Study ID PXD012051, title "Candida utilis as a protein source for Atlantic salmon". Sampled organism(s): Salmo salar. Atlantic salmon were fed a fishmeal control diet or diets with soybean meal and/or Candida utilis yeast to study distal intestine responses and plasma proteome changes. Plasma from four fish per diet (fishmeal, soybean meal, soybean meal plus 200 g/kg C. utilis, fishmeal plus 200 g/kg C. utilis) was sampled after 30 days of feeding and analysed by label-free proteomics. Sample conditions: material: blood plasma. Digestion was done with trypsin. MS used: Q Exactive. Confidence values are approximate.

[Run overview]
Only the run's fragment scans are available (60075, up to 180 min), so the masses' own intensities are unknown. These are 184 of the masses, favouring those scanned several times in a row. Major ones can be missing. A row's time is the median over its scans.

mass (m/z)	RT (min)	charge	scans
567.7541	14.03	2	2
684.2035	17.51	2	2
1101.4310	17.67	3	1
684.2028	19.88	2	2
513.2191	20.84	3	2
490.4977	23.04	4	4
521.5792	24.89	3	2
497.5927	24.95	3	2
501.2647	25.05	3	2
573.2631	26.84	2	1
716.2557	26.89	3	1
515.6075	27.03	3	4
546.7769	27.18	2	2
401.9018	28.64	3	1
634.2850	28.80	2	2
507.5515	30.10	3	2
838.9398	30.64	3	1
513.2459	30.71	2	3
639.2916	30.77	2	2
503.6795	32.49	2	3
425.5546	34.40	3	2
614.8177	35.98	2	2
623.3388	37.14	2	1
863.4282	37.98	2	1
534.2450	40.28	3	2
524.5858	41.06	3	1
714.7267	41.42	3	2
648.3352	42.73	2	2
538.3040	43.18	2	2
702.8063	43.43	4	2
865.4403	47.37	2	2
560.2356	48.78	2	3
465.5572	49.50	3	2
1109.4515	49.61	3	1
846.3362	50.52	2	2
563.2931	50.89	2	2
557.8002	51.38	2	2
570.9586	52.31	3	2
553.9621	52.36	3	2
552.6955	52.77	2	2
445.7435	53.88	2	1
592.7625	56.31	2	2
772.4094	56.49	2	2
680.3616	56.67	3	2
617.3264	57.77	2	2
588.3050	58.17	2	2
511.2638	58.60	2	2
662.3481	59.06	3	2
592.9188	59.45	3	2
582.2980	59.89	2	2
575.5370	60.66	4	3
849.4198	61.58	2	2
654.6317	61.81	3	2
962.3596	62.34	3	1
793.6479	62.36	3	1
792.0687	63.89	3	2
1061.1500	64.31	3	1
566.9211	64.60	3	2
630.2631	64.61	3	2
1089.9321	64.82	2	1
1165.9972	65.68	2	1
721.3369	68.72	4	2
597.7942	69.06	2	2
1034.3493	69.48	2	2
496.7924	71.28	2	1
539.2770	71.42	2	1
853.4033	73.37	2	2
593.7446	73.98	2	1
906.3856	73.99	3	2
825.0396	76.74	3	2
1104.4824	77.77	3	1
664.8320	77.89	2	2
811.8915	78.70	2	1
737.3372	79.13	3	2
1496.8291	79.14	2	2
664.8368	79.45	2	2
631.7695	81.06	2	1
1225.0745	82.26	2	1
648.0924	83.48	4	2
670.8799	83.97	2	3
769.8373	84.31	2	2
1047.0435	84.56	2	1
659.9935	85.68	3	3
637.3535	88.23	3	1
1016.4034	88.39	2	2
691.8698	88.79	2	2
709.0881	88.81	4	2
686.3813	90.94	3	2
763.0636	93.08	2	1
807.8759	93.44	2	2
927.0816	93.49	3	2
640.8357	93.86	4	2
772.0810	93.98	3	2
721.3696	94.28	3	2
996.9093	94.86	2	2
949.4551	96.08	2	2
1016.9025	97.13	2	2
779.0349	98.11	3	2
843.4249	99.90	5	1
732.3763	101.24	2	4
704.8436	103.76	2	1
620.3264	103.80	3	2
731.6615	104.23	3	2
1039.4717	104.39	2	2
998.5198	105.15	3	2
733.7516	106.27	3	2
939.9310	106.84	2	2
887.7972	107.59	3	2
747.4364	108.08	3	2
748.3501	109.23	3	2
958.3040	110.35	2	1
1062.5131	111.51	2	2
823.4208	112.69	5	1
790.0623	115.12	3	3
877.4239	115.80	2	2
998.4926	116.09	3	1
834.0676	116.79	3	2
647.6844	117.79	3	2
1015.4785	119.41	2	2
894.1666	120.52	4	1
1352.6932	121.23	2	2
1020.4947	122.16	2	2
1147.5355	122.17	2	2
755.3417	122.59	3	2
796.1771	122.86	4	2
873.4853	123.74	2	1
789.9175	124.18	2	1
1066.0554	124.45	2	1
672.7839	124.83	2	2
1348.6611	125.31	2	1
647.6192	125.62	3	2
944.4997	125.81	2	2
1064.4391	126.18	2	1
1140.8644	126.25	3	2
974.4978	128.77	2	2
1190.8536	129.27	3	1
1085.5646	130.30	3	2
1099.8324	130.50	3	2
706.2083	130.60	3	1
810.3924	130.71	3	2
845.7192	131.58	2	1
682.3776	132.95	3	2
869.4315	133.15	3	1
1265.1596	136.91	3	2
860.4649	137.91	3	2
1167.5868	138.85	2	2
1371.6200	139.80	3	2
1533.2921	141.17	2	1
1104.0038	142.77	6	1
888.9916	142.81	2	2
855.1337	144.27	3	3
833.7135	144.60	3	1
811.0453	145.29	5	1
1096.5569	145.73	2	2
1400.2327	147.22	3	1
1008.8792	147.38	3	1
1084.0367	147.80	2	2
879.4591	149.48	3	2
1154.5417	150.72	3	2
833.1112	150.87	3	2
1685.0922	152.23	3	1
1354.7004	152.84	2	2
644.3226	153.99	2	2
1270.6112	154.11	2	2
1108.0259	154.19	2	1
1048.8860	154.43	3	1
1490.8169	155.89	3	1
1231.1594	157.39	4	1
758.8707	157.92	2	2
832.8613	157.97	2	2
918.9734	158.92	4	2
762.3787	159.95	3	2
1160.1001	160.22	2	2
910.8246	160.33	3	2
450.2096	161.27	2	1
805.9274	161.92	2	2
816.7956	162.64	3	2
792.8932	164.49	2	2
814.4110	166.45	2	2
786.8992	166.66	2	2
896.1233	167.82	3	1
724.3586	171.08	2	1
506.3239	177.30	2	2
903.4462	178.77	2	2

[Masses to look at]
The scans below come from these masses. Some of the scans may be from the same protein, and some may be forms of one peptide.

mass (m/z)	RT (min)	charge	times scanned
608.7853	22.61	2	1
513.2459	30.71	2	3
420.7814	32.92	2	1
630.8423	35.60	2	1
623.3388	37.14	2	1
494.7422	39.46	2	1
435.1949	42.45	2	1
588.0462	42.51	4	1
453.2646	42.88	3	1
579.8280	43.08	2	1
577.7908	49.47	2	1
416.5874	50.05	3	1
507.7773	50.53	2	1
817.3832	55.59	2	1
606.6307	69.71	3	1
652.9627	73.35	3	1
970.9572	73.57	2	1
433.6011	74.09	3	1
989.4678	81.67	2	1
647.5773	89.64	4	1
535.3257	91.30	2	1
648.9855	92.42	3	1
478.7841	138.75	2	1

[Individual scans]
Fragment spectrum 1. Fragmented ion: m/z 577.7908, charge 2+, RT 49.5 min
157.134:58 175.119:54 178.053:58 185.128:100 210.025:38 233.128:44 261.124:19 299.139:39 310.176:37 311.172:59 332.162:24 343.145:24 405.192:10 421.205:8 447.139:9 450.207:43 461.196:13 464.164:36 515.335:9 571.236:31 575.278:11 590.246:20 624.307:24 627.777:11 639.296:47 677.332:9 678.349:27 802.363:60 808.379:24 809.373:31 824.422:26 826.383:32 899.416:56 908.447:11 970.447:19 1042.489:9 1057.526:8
Possible sequences: {"LAAPYAEEYK": 0.99}
Source protein: Apolipoprotein A-I isoform X1 (LOC100136573, A0A1S3NQ06)
Peak annotations:
157.134 58 a2
175.119 54 unassigned
178.053 58 unassigned
185.128 100 b2
210.025 38 unassigned
233.128 44 unassigned
261.124 19 unassigned
299.139 39 unassigned
310.176 37 y2
311.172 59 unassigned
332.162 24 internal APY
343.145 24 unassigned
405.192 10 unassigned
421.205 8 y3-H2O
447.139 9 unassigned
450.207 43 y7++
461.196 13 unassigned
464.164 36 unassigned
515.335 9 unassigned
571.236 31 unassigned
575.278 11 unassigned
590.246 20 internal PYAEE
624.307 24 unassigned
627.777 11 unassigned
639.296 47 y5
677.332 9 unassigned
678.349 27 unassigned
802.363 60 y6
808.379 24 unassigned
809.373 31 unassigned
824.422 26 unassigned
826.383 32 unassigned
899.416 56 y7
908.447 11 unassigned
970.447 19 y8
1042.489 9 unassigned
1057.526 8 unassigned

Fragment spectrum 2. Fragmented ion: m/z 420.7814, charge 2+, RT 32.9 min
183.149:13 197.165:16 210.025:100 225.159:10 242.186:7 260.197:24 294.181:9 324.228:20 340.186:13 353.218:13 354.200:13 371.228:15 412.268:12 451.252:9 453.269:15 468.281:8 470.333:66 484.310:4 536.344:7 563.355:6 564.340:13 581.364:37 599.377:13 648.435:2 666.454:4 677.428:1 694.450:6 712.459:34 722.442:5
Possible sequences: {"KLEPLIK": 0.99}
Source protein: Apolipoprotein A-I isoform X1 (LOC100136573, A0A1S3NQ06)
Peak annotations:
183.149 13 unassigned
197.165 16 unassigned
210.025 100 unassigned
225.159 10 b2-NH3
242.186 7 b2
260.197 24 y2
294.181 9 unassigned
324.228 20 internal PLI
340.186 13 internal LEP
353.218 13 b3-H2O
354.200 13 b3-NH3
371.228 15 b3
412.268 12 p-NH3++
451.252 9 b4-NH3
453.269 15 internal LEPL
468.281 8 b4
470.333 66 y4
484.310 4 unassigned
536.344 7 unassigned
563.355 6 b5-H2O
564.340 13 b5-NH3
581.364 37 b5
599.377 13 y5
648.435 2 unassigned
666.454 4 a6
677.428 1 b6-NH3
694.450 6 b6
712.459 34 y6
722.442 5 unassigned

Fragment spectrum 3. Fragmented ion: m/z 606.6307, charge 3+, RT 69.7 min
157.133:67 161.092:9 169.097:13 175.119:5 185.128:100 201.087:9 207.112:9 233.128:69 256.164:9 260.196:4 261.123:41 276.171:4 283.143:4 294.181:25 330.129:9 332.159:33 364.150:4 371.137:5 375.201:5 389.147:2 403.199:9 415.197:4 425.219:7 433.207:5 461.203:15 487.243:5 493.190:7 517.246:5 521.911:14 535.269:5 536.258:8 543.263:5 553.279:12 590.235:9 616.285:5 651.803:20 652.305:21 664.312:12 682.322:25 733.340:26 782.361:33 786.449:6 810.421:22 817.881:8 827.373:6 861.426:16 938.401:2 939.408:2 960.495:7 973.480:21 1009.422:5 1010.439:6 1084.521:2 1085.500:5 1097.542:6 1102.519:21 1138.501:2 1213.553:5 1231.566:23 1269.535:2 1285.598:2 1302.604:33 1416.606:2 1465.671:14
Compared with scan 1, this peptide measures about 663.30 Da heavier. Shared peaks include scan 1's b2. Shifted by that mass: that scan's y2 to 973.480 (y7 here), y5 to 1302.604 (y10 here), y6 to 1465.671 (y11 here).
Possible sequences: {"LAAPYAEEYKEQMFK": 0.99}
Source protein: Apolipoprotein A-I isoform X1 (LOC100136573, A0A1S3NQ06)
Peak annotations:
157.133 67 a2
161.092 9 unassigned
169.097 13 internal AP
175.119 5 unassigned
185.128 100 b2
201.087 9 internal AE
207.112 9 unassigned
233.128 69 internal PY-CO
256.164 9 b3
260.196 4 unassigned
261.123 41 internal PY
276.171 4 y2-H2O
283.143 4 unassigned
294.181 25 y2
330.129 9 internal AEE
332.159 33 internal APY
364.150 4 internal YAE
371.137 5 internal EQM-H2O
375.201 5 unassigned
389.147 2 internal EQM
403.199 9 internal AAPY
415.197 4 unassigned
425.219 7 y3
433.207 5 unassigned
461.203 15 internal PYAE
487.243 5 y7++
493.190 7 internal YAEE
517.246 5 internal KEQM
521.911 14 unassigned
535.269 5 y4-H2O
536.258 8 y4-NH3
543.263 5 unassigned
553.279 12 y4
590.235 9 unassigned
616.285 5 y9++
651.803 20 y10++
652.305 21 y10++ isotope
664.312 12 y5-H2O
682.322 25 y5
733.340 26 y11++
782.361 33 unassigned
786.449 6 unassigned
810.421 22 y6
817.881 8 unassigned
827.373 6 unassigned
861.426 16 unassigned
938.401 2 unassigned
939.408 2 unassigned
960.495 7 unassigned
973.480 21 y7
1009.422 5 unassigned
1010.439 6 unassigned
1084.521 2 y8-H2O
1085.500 5 y8-NH3
1097.542 6 unassigned
1102.519 21 y8
1138.501 2 unassigned
1213.553 5 y9-H2O
1231.566 23 y9
1269.535 2 unassigned
1285.598 2 unassigned
1302.604 33 y10
1416.606 2 unassigned
1465.671 14 y11

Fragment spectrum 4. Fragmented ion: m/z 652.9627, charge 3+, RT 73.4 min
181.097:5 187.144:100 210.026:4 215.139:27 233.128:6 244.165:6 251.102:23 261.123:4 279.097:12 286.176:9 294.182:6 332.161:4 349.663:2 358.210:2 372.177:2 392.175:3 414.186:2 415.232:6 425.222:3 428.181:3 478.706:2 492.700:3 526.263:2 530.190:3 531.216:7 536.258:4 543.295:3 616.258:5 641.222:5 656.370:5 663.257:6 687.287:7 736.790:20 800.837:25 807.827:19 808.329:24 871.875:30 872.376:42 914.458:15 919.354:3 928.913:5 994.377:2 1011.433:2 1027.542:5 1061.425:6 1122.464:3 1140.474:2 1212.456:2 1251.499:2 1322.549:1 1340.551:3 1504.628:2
Possible sequences: {"TLAAPYAEEYKEQMFK with a calcium ion in place of two protons (+37.947 Da); the site is not settled": 0.90}
Source protein: Apolipoprotein A-I isoform X1 (LOC100136573, A0A1S3NQ06)
Peak annotations:
181.097 5 unassigned
187.144 100 a2
210.026 4 unassigned
215.139 27 b2
233.128 6 internal PY-CO
244.165 6 unassigned
251.102 23 unassigned
261.123 4 internal PY
279.097 12 unassigned
286.176 9 b3
294.182 6 y2
332.161 4 internal APY
349.663 2 unassigned
358.210 2 unassigned
372.177 2 unassigned
392.175 3 unassigned
414.186 2 unassigned
415.232 6 unassigned
425.222 3 y3
428.181 3 unassigned
478.706 2 unassigned
492.700 3 unassigned
526.263 2 unassigned
530.190 3 unassigned
531.216 7 unassigned
536.258 4 y4-NH3
543.295 3 unassigned
616.258 5 unassigned
641.222 5 unassigned
656.370 5 unassigned
663.257 6 unassigned
687.287 7 unassigned
736.790 20 unassigned
800.837 25 y12++
807.827 19 unassigned
808.329 24 unassigned
871.875 30 y14++
872.376 42 y14++ isotope
914.458 15 unassigned
919.354 3 unassigned
928.913 5 unassigned
994.377 2 unassigned
1011.433 2 y7
1027.542 5 unassigned
1061.425 6 unassigned
1122.464 3 y8-H2O
1140.474 2 y8
1212.456 2 unassigned
1251.499 2 y9-H2O
1322.549 1 y10-H2O
1340.551 3 y10
1504.628 2 unassigned

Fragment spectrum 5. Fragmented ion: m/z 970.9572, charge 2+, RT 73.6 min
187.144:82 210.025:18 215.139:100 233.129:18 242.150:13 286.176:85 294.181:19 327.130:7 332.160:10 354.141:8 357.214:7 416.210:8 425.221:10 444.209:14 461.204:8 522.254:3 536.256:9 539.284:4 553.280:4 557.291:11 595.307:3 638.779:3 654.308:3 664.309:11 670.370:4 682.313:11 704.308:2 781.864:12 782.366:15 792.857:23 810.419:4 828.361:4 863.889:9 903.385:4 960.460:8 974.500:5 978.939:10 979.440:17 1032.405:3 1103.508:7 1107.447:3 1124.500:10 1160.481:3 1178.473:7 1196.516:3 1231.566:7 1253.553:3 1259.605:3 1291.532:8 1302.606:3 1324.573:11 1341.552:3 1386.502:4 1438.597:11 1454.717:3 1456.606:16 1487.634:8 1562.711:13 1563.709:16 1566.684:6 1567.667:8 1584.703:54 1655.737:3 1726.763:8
Compared with scan 4, this peptide measures about 15.97 Da lighter. Shared peaks include scan 4's b2, b3, y2 and y3. Shifted by that mass, divided by the ion's charge: that scan's y8 to 1124.500, y10 to 1324.573, y12++ to 792.857, y14++ to 863.889.
Possible sequences: {"TLAAPYAEEYKEQMFK plus a sodium ion in place of a proton (+21.982 Da), site not determined": 0.90}
Source protein: Apolipoprotein A-I isoform X1 (LOC100136573, A0A1S3NQ06)
Peak annotations:
187.144 82 a2
210.025 18 unassigned
215.139 100 b2
233.129 18 unassigned
242.150 13 unassigned
286.176 85 b3
294.181 19 y2
327.130 7 unassigned
332.160 10 internal APY
354.141 8 unassigned
357.214 7 b4
416.210 8 unassigned
425.221 10 y3
444.209 14 unassigned
461.204 8 internal PYAE
522.254 3 unassigned
536.256 9 y4-NH3
539.284 4 unassigned
553.280 4 y4
557.291 11 unassigned
595.307 3 unassigned
638.779 3 unassigned
654.308 3 unassigned
664.309 11 y5-H2O
670.370 4 unassigned
682.313 11 y5
704.308 2 unassigned
781.864 12 unassigned
782.366 15 unassigned
792.857 23 y12++
810.419 4 y6
828.361 4 y13++
863.889 9 y14++
903.385 4 unassigned
960.460 8 unassigned
974.500 5 unassigned
978.939 10 unassigned
979.440 17 unassigned
1032.405 3 unassigned
1103.508 7 unassigned
1107.447 3 unassigned
1124.500 10 y8
1160.481 3 unassigned
1178.473 7 unassigned
1196.516 3 unassigned
1231.566 7 unassigned
1253.553 3 y9
1259.605 3 b11
1291.532 8 unassigned
1302.606 3 unassigned
1324.573 11 y10
1341.552 3 unassigned
1386.502 4 unassigned
1438.597 11 unassigned
1454.717 3 unassigned
1456.606 16 unassigned
1487.634 8 y11
1562.711 13 unassigned
1563.709 16 unassigned
1566.684 6 y12-H2O
1567.667 8 y12-NH3
1584.703 54 y12
1655.737 3 y13
1726.763 8 y14

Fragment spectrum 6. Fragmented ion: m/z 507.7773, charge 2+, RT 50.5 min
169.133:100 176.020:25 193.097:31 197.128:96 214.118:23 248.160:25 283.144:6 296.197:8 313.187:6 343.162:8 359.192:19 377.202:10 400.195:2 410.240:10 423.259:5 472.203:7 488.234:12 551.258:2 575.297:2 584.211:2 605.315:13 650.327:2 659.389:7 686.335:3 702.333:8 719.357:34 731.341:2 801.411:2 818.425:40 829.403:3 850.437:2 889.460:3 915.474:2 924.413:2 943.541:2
Possible sequences: {"[+26.0157]-VAVNVEETK": 0.85}
Source protein: Apolipoprotein A-I isoform X1 (LOC100136573, A0A1S3NQ06)
Peak annotations:
169.133 100 a2
176.020 25 unassigned
193.097 31 unassigned
197.128 96 b2
214.118 23 internal VN
248.160 25 y2
283.144 6 unassigned
296.197 8 b3
313.187 6 internal VNV
343.162 8 internal NVE
359.192 19 y3-H2O
377.202 10 y3
400.195 2 unassigned
410.240 10 b4
423.259 5 unassigned
472.203 7 internal NVEE
488.234 12 y4-H2O
551.258 2 unassigned
575.297 2 unassigned
584.211 2 unassigned
605.315 13 y5
650.327 2 unassigned
659.389 7 unassigned
686.335 3 unassigned
702.333 8 y6-NH3
719.357 34 y6
731.341 2 unassigned
801.411 2 unassigned
818.425 40 y7
829.403 3 unassigned
850.437 2 b8-H2O
889.460 3 y8
915.474 2 unassigned
924.413 2 unassigned
943.541 2 unassigned

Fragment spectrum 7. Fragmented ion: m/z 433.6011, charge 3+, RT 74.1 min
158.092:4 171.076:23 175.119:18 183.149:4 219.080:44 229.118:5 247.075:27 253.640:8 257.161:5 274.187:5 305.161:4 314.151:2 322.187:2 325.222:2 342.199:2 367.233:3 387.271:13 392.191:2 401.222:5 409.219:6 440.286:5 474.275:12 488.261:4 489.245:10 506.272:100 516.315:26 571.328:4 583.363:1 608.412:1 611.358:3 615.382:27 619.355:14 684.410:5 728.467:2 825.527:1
Possible sequences: {"TKLMPIVEIVR": 0.99}
Source protein: Apolipoprotein A-I isoform X1 (LOC100136573, A0A1S3NQ06)
Peak annotations:
158.092 4 y1-NH3
171.076 23 unassigned
175.119 18 y1
183.149 4 unassigned
219.080 44 unassigned
229.118 5 unassigned
247.075 27 unassigned
253.640 8 unassigned
257.161 5 y2-NH3
274.187 5 y2
305.161 4 unassigned
314.151 2 unassigned
322.187 2 unassigned
325.222 2 b3-H2O
342.199 2 unassigned
367.233 3 unassigned
387.271 13 y3
392.191 2 unassigned
401.222 5 unassigned
409.219 6 unassigned
440.286 5 unassigned
474.275 12 b4
488.261 4 unassigned
489.245 10 unassigned
506.272 100 unassigned
516.315 26 y4
571.328 4 b5
583.363 1 unassigned
608.412 1 unassigned
611.358 3 unassigned
615.382 27 y5
619.355 14 unassigned
684.410 5 b6
728.467 2 y6
825.527 1 y7

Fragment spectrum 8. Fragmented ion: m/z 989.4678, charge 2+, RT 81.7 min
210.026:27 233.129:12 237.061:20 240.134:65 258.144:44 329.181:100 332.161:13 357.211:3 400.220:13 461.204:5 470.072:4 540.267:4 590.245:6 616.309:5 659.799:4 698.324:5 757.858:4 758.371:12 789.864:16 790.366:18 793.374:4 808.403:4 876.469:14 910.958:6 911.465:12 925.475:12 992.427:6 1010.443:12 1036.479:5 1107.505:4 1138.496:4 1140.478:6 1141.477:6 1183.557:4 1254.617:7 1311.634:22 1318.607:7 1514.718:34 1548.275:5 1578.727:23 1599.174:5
Possible sequences: {"[+43.0058]-TLAAPYAEEYKEQM[+15.9949]FK": 0.40}
Source protein: Apolipoprotein A-I isoform X1 (LOC100136573, A0A1S3NQ06), if the peptide is right
Peak annotations:
210.026 27 unassigned
233.129 12 unassigned
237.061 20 unassigned
240.134 65 b2-H2O
258.144 44 b2
329.181 100 b3
332.161 13 internal APY
357.211 3 unassigned
400.220 13 b4
461.204 5 internal PYAE
470.072 4 unassigned
540.267 4 unassigned
590.245 6 internal PYAEE
616.309 5 unassigned
659.799 4 y10++
698.324 5 y5
757.858 4 unassigned
758.371 12 unassigned
789.864 16 y12++
790.366 18 y12++ isotope
793.374 4 unassigned
808.403 4 y6-H2O
876.469 14 unassigned
910.958 6 unassigned
911.465 12 unassigned
925.475 12 y7-CH4SO
992.427 6 unassigned
1010.443 12 unassigned
1036.479 5 unassigned
1107.505 4 unassigned
1138.496 4 unassigned
1140.478 6 unassigned
1141.477 6 unassigned
1183.557 4 unassigned
1254.617 7 unassigned
1311.634 22 unassigned
1318.607 7 y10
1514.718 34 y12-CH4SO
1548.275 5 unassigned
1578.727 23 y12
1599.174 5 unassigned

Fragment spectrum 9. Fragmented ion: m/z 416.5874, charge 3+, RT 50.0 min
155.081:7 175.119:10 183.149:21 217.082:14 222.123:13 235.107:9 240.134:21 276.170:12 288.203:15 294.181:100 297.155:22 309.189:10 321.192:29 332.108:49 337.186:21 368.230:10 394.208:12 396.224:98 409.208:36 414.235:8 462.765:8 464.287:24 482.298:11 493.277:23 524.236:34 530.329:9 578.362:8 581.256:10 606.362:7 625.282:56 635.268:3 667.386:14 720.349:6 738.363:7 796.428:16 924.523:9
Possible sequences: {"PLIKEHIELR": 0.90}
Source protein: Apolipoprotein A-I isoform X1 (LOC100136573, A0A1S3NQ06)
Peak annotations:
155.081 7 unassigned
175.119 10 y1
183.149 21 a2
217.082 14 unassigned
222.123 13 unassigned
235.107 9 unassigned
240.134 21 unassigned
276.170 12 unassigned
288.203 15 y2
294.181 100 unassigned
297.155 22 unassigned
309.189 10 unassigned
321.192 29 unassigned
332.108 49 unassigned
337.186 21 unassigned
368.230 10 unassigned
394.208 12 unassigned
396.224 98 unassigned
409.208 36 unassigned
414.235 8 unassigned
462.765 8 y7++
464.287 24 unassigned
482.298 11 unassigned
493.277 23 unassigned
524.236 34 unassigned
530.329 9 y4
578.362 8 unassigned
581.256 10 unassigned
606.362 7 unassigned
625.282 56 unassigned
635.268 3 unassigned
667.386 14 y5
720.349 6 unassigned
738.363 7 unassigned
796.428 16 y6
924.523 9 y7

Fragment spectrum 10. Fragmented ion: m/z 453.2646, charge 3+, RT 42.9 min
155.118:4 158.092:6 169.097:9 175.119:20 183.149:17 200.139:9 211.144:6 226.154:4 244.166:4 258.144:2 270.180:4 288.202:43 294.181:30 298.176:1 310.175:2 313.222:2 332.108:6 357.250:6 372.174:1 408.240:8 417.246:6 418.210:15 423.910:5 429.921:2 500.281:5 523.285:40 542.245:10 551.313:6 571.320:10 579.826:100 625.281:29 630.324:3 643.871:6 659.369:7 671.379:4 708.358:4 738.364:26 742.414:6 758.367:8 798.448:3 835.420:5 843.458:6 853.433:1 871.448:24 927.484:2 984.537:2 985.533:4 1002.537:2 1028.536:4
Possible sequences: {"AKLTERLEELR": 0.99}
Source protein: Apolipoprotein A-I isoform X1 (LOC100136573, A0A1S3NQ06)
Peak annotations:
155.118 4 unassigned
158.092 6 y1-NH3
169.097 9 unassigned
175.119 20 y1
183.149 17 unassigned
200.139 9 b2
211.144 6 unassigned
226.154 4 unassigned
244.166 4 unassigned
258.144 2 unassigned
270.180 4 unassigned
288.202 43 y2
294.181 30 unassigned
298.176 1 unassigned
310.175 2 unassigned
313.222 2 b3
332.108 6 unassigned
357.250 6 unassigned
372.174 1 internal LEE
408.240 8 y6++
417.246 6 y3
418.210 15 unassigned
423.910 5 unassigned
429.921 2 unassigned
500.281 5 internal LTER
523.285 40 y8++
542.245 10 unassigned
551.313 6 unassigned
571.320 10 unassigned
579.826 100 y9++
625.281 29 unassigned
630.324 3 unassigned
643.871 6 y10++
659.369 7 y5
671.379 4 unassigned
708.358 4 unassigned
738.364 26 unassigned
742.414 6 unassigned
758.367 8 unassigned
798.448 3 y6-NH3
835.420 5 unassigned
843.458 6 unassigned
853.433 1 unassigned
871.448 24 unassigned
927.484 2 y7-NH3
984.537 2 unassigned
985.533 4 unassigned
1002.537 2 unassigned
1028.536 4 y8-NH3

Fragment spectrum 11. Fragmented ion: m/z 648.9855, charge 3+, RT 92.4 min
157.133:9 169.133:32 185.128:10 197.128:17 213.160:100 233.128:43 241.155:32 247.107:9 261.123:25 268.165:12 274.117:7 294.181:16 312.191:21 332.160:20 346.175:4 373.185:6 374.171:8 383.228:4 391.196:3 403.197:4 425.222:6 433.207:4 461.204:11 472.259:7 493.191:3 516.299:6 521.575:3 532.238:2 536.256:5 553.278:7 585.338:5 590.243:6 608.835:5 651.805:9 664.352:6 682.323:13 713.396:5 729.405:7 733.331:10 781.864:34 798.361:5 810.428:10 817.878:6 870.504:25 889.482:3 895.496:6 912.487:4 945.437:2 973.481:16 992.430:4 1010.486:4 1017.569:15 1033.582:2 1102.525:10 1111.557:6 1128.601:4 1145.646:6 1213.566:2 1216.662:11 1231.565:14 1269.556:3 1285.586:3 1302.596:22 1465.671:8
Against scan 5, this peptide measures about 4.03 Da heavier. Shared peaks include that scan's y2, y3, y4 and y5.
Possible sequences: {"[+26.0157]-TLAAPYAEEYKEQMFK": 0.85}
Source protein: Apolipoprotein A-I isoform X1 (LOC100136573, A0A1S3NQ06)
Peak annotations:
157.133 9 internal LA-CO
169.133 32 unassigned
185.128 10 internal LA
197.128 17 unassigned
213.160 100 a2
233.128 43 internal PY-CO
241.155 32 b2
247.107 9 unassigned
261.123 25 internal PY
268.165 12 unassigned
274.117 7 unassigned
294.181 16 y2
312.191 21 b3
332.160 20 internal APY
346.175 4 unassigned
373.185 6 unassigned
374.171 8 unassigned
383.228 4 b4
391.196 3 unassigned
403.197 4 internal AAPY
425.222 6 y3
433.207 4 unassigned
461.204 11 internal PYAE
472.259 7 unassigned
493.191 3 internal YAEE
516.299 6 unassigned
521.575 3 unassigned
532.238 2 unassigned
536.256 5 y4-NH3
553.278 7 y4
585.338 5 unassigned
590.243 6 internal PYAEE
608.835 5 unassigned
651.805 9 y10++
664.352 6 unassigned
682.323 13 y5
713.396 5 unassigned
729.405 7 unassigned
733.331 10 y11++
781.864 34 y12++
798.361 5 unassigned
810.428 10 unassigned
817.878 6 b14-NH3++
870.504 25 unassigned
889.482 3 unassigned
895.496 6 unassigned
912.487 4 unassigned
945.437 2 unassigned
973.481 16 y7
992.430 4 unassigned
1010.486 4 unassigned
1017.569 15 unassigned
1033.582 2 unassigned
1102.525 10 y8
1111.557 6 unassigned
1128.601 4 unassigned
1145.646 6 unassigned
1213.566 2 y9-H2O
1216.662 11 unassigned
1231.565 14 y9
1269.556 3 unassigned
1285.586 3 y10-NH3
1302.596 22 y10
1465.671 8 y11

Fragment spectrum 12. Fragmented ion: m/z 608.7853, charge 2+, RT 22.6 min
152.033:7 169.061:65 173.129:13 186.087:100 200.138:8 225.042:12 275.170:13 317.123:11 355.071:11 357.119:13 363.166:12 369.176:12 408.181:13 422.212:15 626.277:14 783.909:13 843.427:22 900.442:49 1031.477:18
Possible sequences: {"GQMGPAAEEAKQ": 0.85}
Source protein: Apolipoprotein A-I isoform X1 (LOC100136573, A0A1S3NQ06)
Peak annotations:
152.033 7 unassigned
169.061 65 b2-NH3
173.129 13 unassigned
186.087 100 b2
200.138 8 internal AK
225.042 12 unassigned
275.170 13 y2
317.123 11 b3
355.071 11 unassigned
357.119 13 b4-NH3
363.166 12 unassigned
369.176 12 internal PAAE
408.181 13 unassigned
422.212 15 y8++
626.277 14 unassigned
783.909 13 unassigned
843.427 22 y8
900.442 49 y9
1031.477 18 y10

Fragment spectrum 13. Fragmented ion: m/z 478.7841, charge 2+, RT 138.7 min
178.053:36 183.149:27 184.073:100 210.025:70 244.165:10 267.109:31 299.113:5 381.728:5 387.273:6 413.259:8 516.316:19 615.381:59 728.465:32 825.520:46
Against scan 7, the neutral mass is about 342.23 Da lighter. Recurring here: that scan's y3, y4, y5, y6 and y7.
Possible sequences: {"MPIVEIVR": 0.99}
Source protein: Apolipoprotein A-I isoform X1 (LOC100136573, A0A1S3NQ06)
Peak annotations:
178.053 36 unassigned
183.149 27 unassigned
184.073 100 unassigned
210.025 70 unassigned
244.165 10 unassigned
267.109 31 unassigned
299.113 5 unassigned
381.728 5 unassigned
387.273 6 y3
413.259 8 y7++
516.316 19 y4
615.381 59 y5
728.465 32 y6
825.520 46 y7

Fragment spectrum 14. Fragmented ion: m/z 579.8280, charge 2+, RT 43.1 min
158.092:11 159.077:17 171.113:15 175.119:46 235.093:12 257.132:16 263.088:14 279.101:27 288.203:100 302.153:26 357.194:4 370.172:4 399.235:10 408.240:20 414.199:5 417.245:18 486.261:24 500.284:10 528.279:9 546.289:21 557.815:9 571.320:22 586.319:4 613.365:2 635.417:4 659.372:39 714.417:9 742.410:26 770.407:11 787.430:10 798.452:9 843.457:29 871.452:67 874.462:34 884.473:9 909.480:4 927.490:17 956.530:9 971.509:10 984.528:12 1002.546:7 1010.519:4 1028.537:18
Compared with scan 10, this peptide measures about 199.13 Da lighter. Shared peaks include that scan's y1, y2, y3, y5 and y6++.
Possible sequences: {"LTERLEELR": 0.99}
Source protein: Apolipoprotein A-I isoform X1 (LOC100136573, A0A1S3NQ06)
Peak annotations:
158.092 11 y1-NH3
159.077 17 unassigned
171.113 15 unassigned
175.119 46 y1
235.093 12 unassigned
257.132 16 unassigned
263.088 14 unassigned
279.101 27 unassigned
288.203 100 y2
302.153 26 unassigned
357.194 4 unassigned
370.172 4 unassigned
399.235 10 y3-H2O
408.240 20 y6++
414.199 5 unassigned
417.245 18 y3
486.261 24 unassigned
500.284 10 b4
528.279 9 y4-H2O
546.289 21 y4
557.815 9 unassigned
571.320 22 unassigned
586.319 4 unassigned
613.365 2 b5
635.417 4 unassigned
659.372 39 y5
714.417 9 a6
742.410 26 b6
770.407 11 unassigned
787.430 10 unassigned
798.452 9 y6-NH3
843.457 29 a7
871.452 67 b7
874.462 34 unassigned
884.473 9 unassigned
909.480 4 unassigned
927.490 17 y7-NH3
956.530 9 unassigned
971.509 10 unassigned
984.528 12 b8
1002.546 7 unassigned
1010.519 4 unassigned
1028.537 18 y8-NH3

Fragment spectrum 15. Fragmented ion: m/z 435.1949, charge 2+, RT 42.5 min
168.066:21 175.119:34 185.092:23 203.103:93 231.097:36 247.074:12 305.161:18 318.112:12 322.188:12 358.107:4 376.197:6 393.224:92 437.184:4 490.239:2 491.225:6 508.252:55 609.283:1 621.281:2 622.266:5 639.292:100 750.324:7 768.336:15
Possible sequences: {"TEMDAFR": 0.99}
Source protein: Apolipoprotein A-I isoform X1 (LOC100136573, A0A1S3NQ06)
Peak annotations:
168.066 21 unassigned
175.119 34 y1
185.092 23 unassigned
203.103 93 a2
231.097 36 b2
247.074 12 internal MD
305.161 18 y2-NH3
318.112 12 internal MDA
322.188 12 y2
358.107 4 unassigned
376.197 6 y3-NH3
393.224 92 y3
437.184 4 unassigned
490.239 2 y4-H2O
491.225 6 y4-NH3
508.252 55 y4
609.283 1 unassigned
621.281 2 y5-H2O
622.266 5 y5-NH3
639.292 100 y5
750.324 7 y6-H2O
768.336 15 y6

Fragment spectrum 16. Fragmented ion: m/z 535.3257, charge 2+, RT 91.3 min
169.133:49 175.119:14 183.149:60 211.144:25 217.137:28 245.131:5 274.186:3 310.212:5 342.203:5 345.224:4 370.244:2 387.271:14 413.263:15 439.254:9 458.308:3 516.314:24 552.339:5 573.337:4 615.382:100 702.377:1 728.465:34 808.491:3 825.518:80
Compared with scan 13, the neutral mass is about 113.08 Da heavier. The peaks in common include that scan's y3, y4, y5, y6, y7 and y7++.
Possible sequences: {"LMPIVEIVR": 0.99}
Source protein: Apolipoprotein A-I isoform X1 (LOC100136573, A0A1S3NQ06)
Peak annotations:
169.133 49 unassigned
175.119 14 y1
183.149 60 internal PI-CO
211.144 25 internal PI
217.137 28 a2
245.131 5 b2
274.186 3 y2
310.212 5 internal PIV
342.203 5 internal IVE
345.224 4 unassigned
370.244 2 y3-NH3
387.271 14 y3
413.263 15 y7++
439.254 9 internal PIVE
458.308 3 unassigned
516.314 24 y4
552.339 5 internal PIVEI
573.337 4 unassigned
615.382 100 y5
702.377 1 unassigned
728.465 34 y6
808.491 3 y7-NH3
825.518 80 y7

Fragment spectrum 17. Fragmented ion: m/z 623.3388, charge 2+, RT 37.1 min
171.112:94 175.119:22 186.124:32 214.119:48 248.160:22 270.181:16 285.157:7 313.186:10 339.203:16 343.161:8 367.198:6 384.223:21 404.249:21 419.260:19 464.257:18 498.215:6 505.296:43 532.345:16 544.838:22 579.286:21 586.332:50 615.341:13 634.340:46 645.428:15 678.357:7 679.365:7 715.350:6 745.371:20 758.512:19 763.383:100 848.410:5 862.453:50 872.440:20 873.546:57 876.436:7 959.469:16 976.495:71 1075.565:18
Possible sequences: {"VAVNVEETK[+27.9949]TK": 0.90}
Source protein: Apolipoprotein A-I isoform X1 (LOC100136573, A0A1S3NQ06)
Peak annotations:
171.112 94 b2
175.119 22 unassigned
186.124 32 internal VN-CO
214.119 48 internal VN
248.160 22 y2
270.181 16 b3
285.157 7 internal AVN
313.186 10 internal VNV
339.203 16 unassigned
343.161 8 internal NVE
367.198 6 b4-NH3
384.223 21 b4
404.249 21 y3
419.260 19 unassigned
464.257 18 unassigned
498.215 6 unassigned
505.296 43 y4
532.345 16 unassigned
544.838 22 unassigned
579.286 21 unassigned
586.332 50 unassigned
615.341 13 unassigned
634.340 46 y5
645.428 15 unassigned
678.357 7 unassigned
679.365 7 unassigned
715.350 6 unassigned
745.371 20 y6-H2O
758.512 19 unassigned
763.383 100 y6
848.410 5 unassigned
862.453 50 y7
872.440 20 unassigned
873.546 57 unassigned
876.436 7 unassigned
959.469 16 y8-NH3
976.495 71 y8
1075.565 18 y9

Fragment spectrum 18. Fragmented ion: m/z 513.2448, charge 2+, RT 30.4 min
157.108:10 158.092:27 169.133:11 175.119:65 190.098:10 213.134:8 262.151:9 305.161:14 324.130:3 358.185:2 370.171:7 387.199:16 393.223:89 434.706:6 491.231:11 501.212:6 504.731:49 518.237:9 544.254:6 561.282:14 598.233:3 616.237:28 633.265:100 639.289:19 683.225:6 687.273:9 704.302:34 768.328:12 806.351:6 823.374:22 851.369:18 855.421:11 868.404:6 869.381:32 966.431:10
Relative to scan 15, the neutral mass is about 156.10 Da heavier. Shared peaks include that scan's y1, y3, y5 and y6. Shifted by that mass: scan 15's b2 to 387.199 (b3 here).
Possible sequences: {"RTEMDAFR": 0.99}
Source protein: Apolipoprotein A-I isoform X1 (LOC100136573, A0A1S3NQ06)
Peak annotations:
157.108 10 y1-H2O
158.092 27 y1-NH3
169.133 11 unassigned
175.119 65 y1
190.098 10 unassigned
213.134 8 unassigned
262.151 9 unassigned
305.161 14 y2-NH3
324.130 3 unassigned
358.185 2 unassigned
370.171 7 b3-NH3
387.199 16 b3
393.223 89 y3
434.706 6 unassigned
491.231 11 unassigned
501.212 6 b4-NH3
504.731 49 p-NH3++
518.237 9 b4
544.254 6 unassigned
561.282 14 unassigned
598.233 3 unassigned
616.237 28 b5-NH3
633.265 100 b5
639.289 19 y5
683.225 6 unassigned
687.273 9 b6-NH3
704.302 34 b6
768.328 12 y6
806.351 6 unassigned
823.374 22 a7
851.369 18 b7
855.421 11 unassigned
868.404 6 unassigned
869.381 32 y7
966.431 10 unassigned

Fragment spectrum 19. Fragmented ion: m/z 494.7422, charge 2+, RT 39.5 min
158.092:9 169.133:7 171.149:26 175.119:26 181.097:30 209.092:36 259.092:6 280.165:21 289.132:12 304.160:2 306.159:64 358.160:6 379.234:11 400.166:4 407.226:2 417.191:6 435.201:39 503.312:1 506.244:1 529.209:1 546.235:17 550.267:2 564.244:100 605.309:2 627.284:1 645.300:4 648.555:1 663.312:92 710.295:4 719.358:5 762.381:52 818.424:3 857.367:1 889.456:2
Possible sequences: {"EPVVEEMR": 0.99}
Source protein: Apolipoprotein A-I isoform X1 (LOC100136573, A0A1S3NQ06)
Peak annotations:
158.092 9 y1-NH3
169.133 7 unassigned
171.149 26 unassigned
175.119 26 y1
181.097 30 unassigned
209.092 36 b2-H2O
259.092 6 internal EE
280.165 21 unassigned
289.132 12 y2-NH3
304.160 2 unassigned
306.159 64 y2
358.160 6 internal VEE
379.234 11 unassigned
400.166 4 unassigned
407.226 2 b4-H2O
417.191 6 y3-H2O
435.201 39 y3
503.312 1 unassigned
506.244 1 unassigned
529.209 1 unassigned
546.235 17 y4-H2O
550.267 2 unassigned
564.244 100 y4
605.309 2 unassigned
627.284 1 unassigned
645.300 4 y5-H2O
648.555 1 unassigned
663.312 92 y5
710.295 4 unassigned
719.358 5 unassigned
762.381 52 y6
818.424 3 unassigned
857.367 1 unassigned
889.456 2 unassigned

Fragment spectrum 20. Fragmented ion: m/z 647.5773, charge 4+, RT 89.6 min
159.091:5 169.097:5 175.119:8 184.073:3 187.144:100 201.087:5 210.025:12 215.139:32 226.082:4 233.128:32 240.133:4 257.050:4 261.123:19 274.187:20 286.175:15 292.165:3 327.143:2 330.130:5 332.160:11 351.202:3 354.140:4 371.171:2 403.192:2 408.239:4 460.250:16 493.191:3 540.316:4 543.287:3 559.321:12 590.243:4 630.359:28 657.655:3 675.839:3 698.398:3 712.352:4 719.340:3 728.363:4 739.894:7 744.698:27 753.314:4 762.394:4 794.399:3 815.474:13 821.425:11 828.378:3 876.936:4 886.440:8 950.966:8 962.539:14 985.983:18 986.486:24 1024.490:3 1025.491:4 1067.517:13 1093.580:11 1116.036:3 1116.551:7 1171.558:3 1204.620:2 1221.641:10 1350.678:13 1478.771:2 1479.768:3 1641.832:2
Relative to scan 4, the neutral mass is about 630.41 Da heavier. Recurring here: that scan's b2 and b3. Moved by the same mass, divided by the ion's charge: scan 4's y7 to 1641.832 (y13 here), y12++ to 1116.036 (y18++ here).
Possible sequences: {"TLAAPYAEEYKEQMFK[+57.0215]AVGEVR": 0.75}
Source protein: Apolipoprotein A-I isoform X1 (LOC100136573, A0A1S3NQ06), if the peptide is right
Peak annotations:
159.091 5 unassigned
169.097 5 internal AP
175.119 8 y1
184.073 3 unassigned
187.144 100 a2
201.087 5 internal AE
210.025 12 unassigned
215.139 32 b2
226.082 4 unassigned
233.128 32 internal PY-CO
240.133 4 internal AAP
257.050 4 unassigned
261.123 19 internal PY
274.187 20 y2
286.175 15 b3
292.165 3 internal YK
327.143 2 unassigned
330.130 5 internal AEE
332.160 11 internal APY
351.202 3 unassigned
354.140 4 unassigned
371.171 2 unassigned
403.192 2 unassigned
408.239 4 y7++
460.250 16 y4
493.191 3 internal YAEE
540.316 4 unassigned
543.287 3 unassigned
559.321 12 y5
590.243 4 internal PYAEE
630.359 28 y6
657.655 3 y16+++
675.839 3 y11++
698.398 3 unassigned
712.352 4 unassigned
719.340 3 unassigned
728.363 4 unassigned
739.894 7 y12++
744.698 27 unassigned
753.314 4 unassigned
762.394 4 unassigned
794.399 3 unassigned
815.474 13 y7
821.425 11 y13++
828.378 3 unassigned
876.936 4 y14-H2O++
886.440 8 unassigned
950.966 8 unassigned
962.539 14 y8
985.983 18 y16++
986.486 24 y16++ isotope
1024.490 3 unassigned
1025.491 4 unassigned
1067.517 13 y17++
1093.580 11 y9
1116.036 3 y18++
1116.551 7 unassigned
1171.558 3 unassigned
1204.620 2 y10-NH3
1221.641 10 y10
1350.678 13 y11
1478.771 2 y12
1479.768 3 y12 isotope
1641.832 2 y13

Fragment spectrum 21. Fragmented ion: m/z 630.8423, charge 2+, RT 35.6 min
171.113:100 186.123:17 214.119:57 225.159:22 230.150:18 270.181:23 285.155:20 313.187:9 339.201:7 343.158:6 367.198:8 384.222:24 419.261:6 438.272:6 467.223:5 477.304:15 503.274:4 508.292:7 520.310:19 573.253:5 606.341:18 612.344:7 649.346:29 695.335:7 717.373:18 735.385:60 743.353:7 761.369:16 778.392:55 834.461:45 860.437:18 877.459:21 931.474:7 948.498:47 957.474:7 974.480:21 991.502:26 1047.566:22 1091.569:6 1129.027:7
Possible sequences: {"[+43.0058]-VAVNVEETKTK": 0.50, "VAVNVEETK[+43.0058]TK": 0.40}
Positional isomers that this scan does not fully resolve.
Source protein: Apolipoprotein A-I isoform X1 (LOC100136573, A0A1S3NQ06)
Peak annotations for the leading candidate:
171.113 100 internal AV
186.123 17 a2
214.119 57 b2
225.159 22 unassigned
230.150 18 y2-H2O
270.181 23 unassigned
285.155 20 internal AVN
313.187 9 b3
339.201 7 unassigned
343.158 6 unassigned
367.198 8 unassigned
384.222 24 internal AVNV
419.261 6 unassigned
438.272 6 unassigned
467.223 5 unassigned
477.304 15 y4
503.274 4 unassigned
508.292 7 b5-H2O
520.310 19 unassigned
573.253 5 unassigned
606.341 18 y5
612.344 7 unassigned
649.346 29 unassigned
695.335 7 unassigned
717.373 18 y6-H2O
735.385 60 y6
743.353 7 unassigned
761.369 16 unassigned
778.392 55 unassigned
834.461 45 y7
860.437 18 unassigned
877.459 21 unassigned
931.474 7 y8-NH3
948.498 47 y8
957.474 7 unassigned
974.480 21 unassigned
991.502 26 unassigned
1047.566 22 y9
1091.569 6 unassigned
1129.027 7 unassigned

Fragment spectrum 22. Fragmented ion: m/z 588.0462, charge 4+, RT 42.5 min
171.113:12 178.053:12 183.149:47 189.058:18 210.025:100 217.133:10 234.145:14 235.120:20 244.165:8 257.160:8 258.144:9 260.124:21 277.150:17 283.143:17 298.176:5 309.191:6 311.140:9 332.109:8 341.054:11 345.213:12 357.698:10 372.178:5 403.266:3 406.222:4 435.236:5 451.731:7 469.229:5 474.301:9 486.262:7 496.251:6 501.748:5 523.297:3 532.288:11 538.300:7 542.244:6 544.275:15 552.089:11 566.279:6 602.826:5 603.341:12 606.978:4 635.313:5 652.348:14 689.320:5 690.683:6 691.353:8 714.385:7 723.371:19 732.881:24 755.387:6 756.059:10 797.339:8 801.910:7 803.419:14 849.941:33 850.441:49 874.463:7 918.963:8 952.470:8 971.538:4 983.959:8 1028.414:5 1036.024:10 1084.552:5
Possible sequences: {"VAPLSEDFKGQM[+15.9949]GPAAEEAKQK at M+2": 0.90}
Source protein: Apolipoprotein A-I isoform X1 (LOC100136573, A0A1S3NQ06)
Peak annotations:
171.113 12 b2
178.053 12 unassigned
183.149 47 unassigned
189.058 18 unassigned
210.025 100 unassigned
217.133 10 unassigned
234.145 14 unassigned
235.120 20 unassigned
244.165 8 unassigned
257.160 8 y2-H2O
258.144 9 y2-NH3
260.124 21 unassigned
277.150 17 unassigned
283.143 17 unassigned
298.176 5 unassigned
309.191 6 unassigned
311.140 9 unassigned
332.109 8 unassigned
341.054 11 unassigned
345.213 12 unassigned
357.698 10 y6-H2O++
372.178 5 unassigned
403.266 3 y3
406.222 4 unassigned
435.236 5 unassigned
451.731 7 unassigned
469.229 5 unassigned
474.301 9 y4
486.262 7 y9++
496.251 6 unassigned
501.748 5 unassigned
523.297 3 unassigned
532.288 11 unassigned
538.300 7 unassigned
542.244 6 unassigned
544.275 15 unassigned
552.089 11 unassigned
566.279 6 unassigned
602.826 5 unassigned
603.341 12 y5
606.978 4 unassigned
635.313 5 unassigned
652.348 14 unassigned
689.320 5 unassigned
690.683 6 unassigned
691.353 8 unassigned
714.385 7 y6-H2O
723.371 19 unassigned
732.881 24 unassigned
755.387 6 unassigned
756.059 10 unassigned
797.339 8 unassigned
801.910 7 unassigned
803.419 14 y7
849.941 33 unassigned
850.441 49 unassigned
874.463 7 y8
918.963 8 unassigned
952.470 8 unassigned
971.538 4 unassigned
983.959 8 y18++
1028.414 5 unassigned
1036.024 10 unassigned
1084.552 5 unassigned

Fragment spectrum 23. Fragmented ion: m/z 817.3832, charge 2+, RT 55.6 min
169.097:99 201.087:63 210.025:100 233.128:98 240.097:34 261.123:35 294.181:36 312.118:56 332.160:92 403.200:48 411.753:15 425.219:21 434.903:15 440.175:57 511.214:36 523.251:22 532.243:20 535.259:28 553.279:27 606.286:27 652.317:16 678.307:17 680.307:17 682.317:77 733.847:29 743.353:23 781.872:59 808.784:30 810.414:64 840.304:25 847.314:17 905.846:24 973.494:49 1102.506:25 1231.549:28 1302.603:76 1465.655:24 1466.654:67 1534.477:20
Compared with scan 3, the neutral mass is about 184.12 Da lighter. The peaks in common include that scan's y4, y5, y6, y7, y8, y9, y10 and y11.
Possible sequences: {"APYAEEYKEQMFK": 0.99}
Source protein: Apolipoprotein A-I isoform X1 (LOC100136573, A0A1S3NQ06)
Peak annotations:
169.097 99 b2
201.087 63 internal AE
210.025 100 unassigned
233.128 98 internal PY-CO
240.097 34 unassigned
261.123 35 internal PY
294.181 36 y2
312.118 56 unassigned
332.160 92 b3
403.200 48 b4
411.753 15 unassigned
425.219 21 y3
434.903 15 unassigned
440.175 57 unassigned
511.214 36 unassigned
523.251 22 unassigned
532.243 20 b5
535.259 28 unassigned
553.279 27 y4
606.286 27 unassigned
652.317 16 unassigned
678.307 17 unassigned
680.307 17 unassigned
682.317 77 y5
733.847 29 unassigned
743.353 23 unassigned
781.872 59 y12++
808.784 30 unassigned
810.414 64 y6
840.304 25 unassigned
847.314 17 unassigned
905.846 24 unassigned
973.494 49 y7
1102.506 25 y8
1231.549 28 y9
1302.603 76 y10
1465.655 24 y11
1466.654 67 unassigned
1534.477 20 unassigned

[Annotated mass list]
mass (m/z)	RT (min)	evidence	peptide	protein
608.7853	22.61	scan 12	GQMGPAAEEAKQ	Apolipoprotein A-I isoform X1 (A0A1S3NQ06)
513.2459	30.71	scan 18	RTEMDAFR	Apolipoprotein A-I isoform X1 (A0A1S3NQ06)
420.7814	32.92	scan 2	KLEPLIK	Apolipoprotein A-I isoform X1 (A0A1S3NQ06)
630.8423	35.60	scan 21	[+43.0058]-VAVNVEETKTK (site uncertain)	Apolipoprotein A-I isoform X1 (A0A1S3NQ06)
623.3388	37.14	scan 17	VAVNVEETK[+27.9949]TK	Apolipoprotein A-I isoform X1 (A0A1S3NQ06)
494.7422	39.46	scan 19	EPVVEEMR	Apolipoprotein A-I isoform X1 (A0A1S3NQ06)
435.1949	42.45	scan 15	TEMDAFR	Apolipoprotein A-I isoform X1 (A0A1S3NQ06)
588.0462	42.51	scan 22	VAPLSEDFKGQM[+15.9949]GPAAEEAKQK at M+2	Apolipoprotein A-I isoform X1 (A0A1S3NQ06)
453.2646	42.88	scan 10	AKLTERLEELR	Apolipoprotein A-I isoform X1 (A0A1S3NQ06)
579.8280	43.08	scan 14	LTERLEELR	Apolipoprotein A-I isoform X1 (A0A1S3NQ06)
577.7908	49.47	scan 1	LAAPYAEEYK	Apolipoprotein A-I isoform X1 (A0A1S3NQ06)
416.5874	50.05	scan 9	PLIKEHIELR	Apolipoprotein A-I isoform X1 (A0A1S3NQ06)
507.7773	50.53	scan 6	[+26.0157]-VAVNVEETK	Apolipoprotein A-I isoform X1 (A0A1S3NQ06)
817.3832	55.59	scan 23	APYAEEYKEQMFK	Apolipoprotein A-I isoform X1 (A0A1S3NQ06)
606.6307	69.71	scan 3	LAAPYAEEYKEQMFK	Apolipoprotein A-I isoform X1 (A0A1S3NQ06)
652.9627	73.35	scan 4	TLAAPYAEEYKEQMFK, carrying a calcium ion in place of two protons (+37.947 Da) at an undetermined site	Apolipoprotein A-I isoform X1 (A0A1S3NQ06)
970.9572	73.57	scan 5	TLAAPYAEEYKEQMFK, carrying a sodium ion in place of a proton (+21.982 Da) at an undetermined site	Apolipoprotein A-I isoform X1 (A0A1S3NQ06)
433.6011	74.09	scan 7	TKLMPIVEIVR	Apolipoprotein A-I isoform X1 (A0A1S3NQ06)
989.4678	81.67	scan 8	[+43.0058]-TLAAPYAEEYKEQM[+15.9949]FK (only a guess)	Apolipoprotein A-I isoform X1 (A0A1S3NQ06), if the peptide is right
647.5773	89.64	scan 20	TLAAPYAEEYKEQMFK[+57.0215]AVGEVR (uncertain)	Apolipoprotein A-I isoform X1 (A0A1S3NQ06), if the peptide is right
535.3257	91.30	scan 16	LMPIVEIVR	Apolipoprotein A-I isoform X1 (A0A1S3NQ06)
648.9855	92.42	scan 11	[+26.0157]-TLAAPYAEEYKEQMFK	Apolipoprotein A-I isoform X1 (A0A1S3NQ06)
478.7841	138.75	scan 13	MPIVEIVR	Apolipoprotein A-I isoform X1 (A0A1S3NQ06)

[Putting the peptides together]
- Scans 1, 2, 3, 4, 5, 6, 7, 9, 10, 11, 12, 13, 14, 15, 16, 17, 18, 19, 21, 22 and 23: 18 peptides of Apolipoprotein A-I isoform X1 (LOC100136573, A0A1S3NQ06). These scans cover residues 138-158, 162-169, 172-218 and 227-248 of its 262 residues. Scans 8 and 20 may belong here too.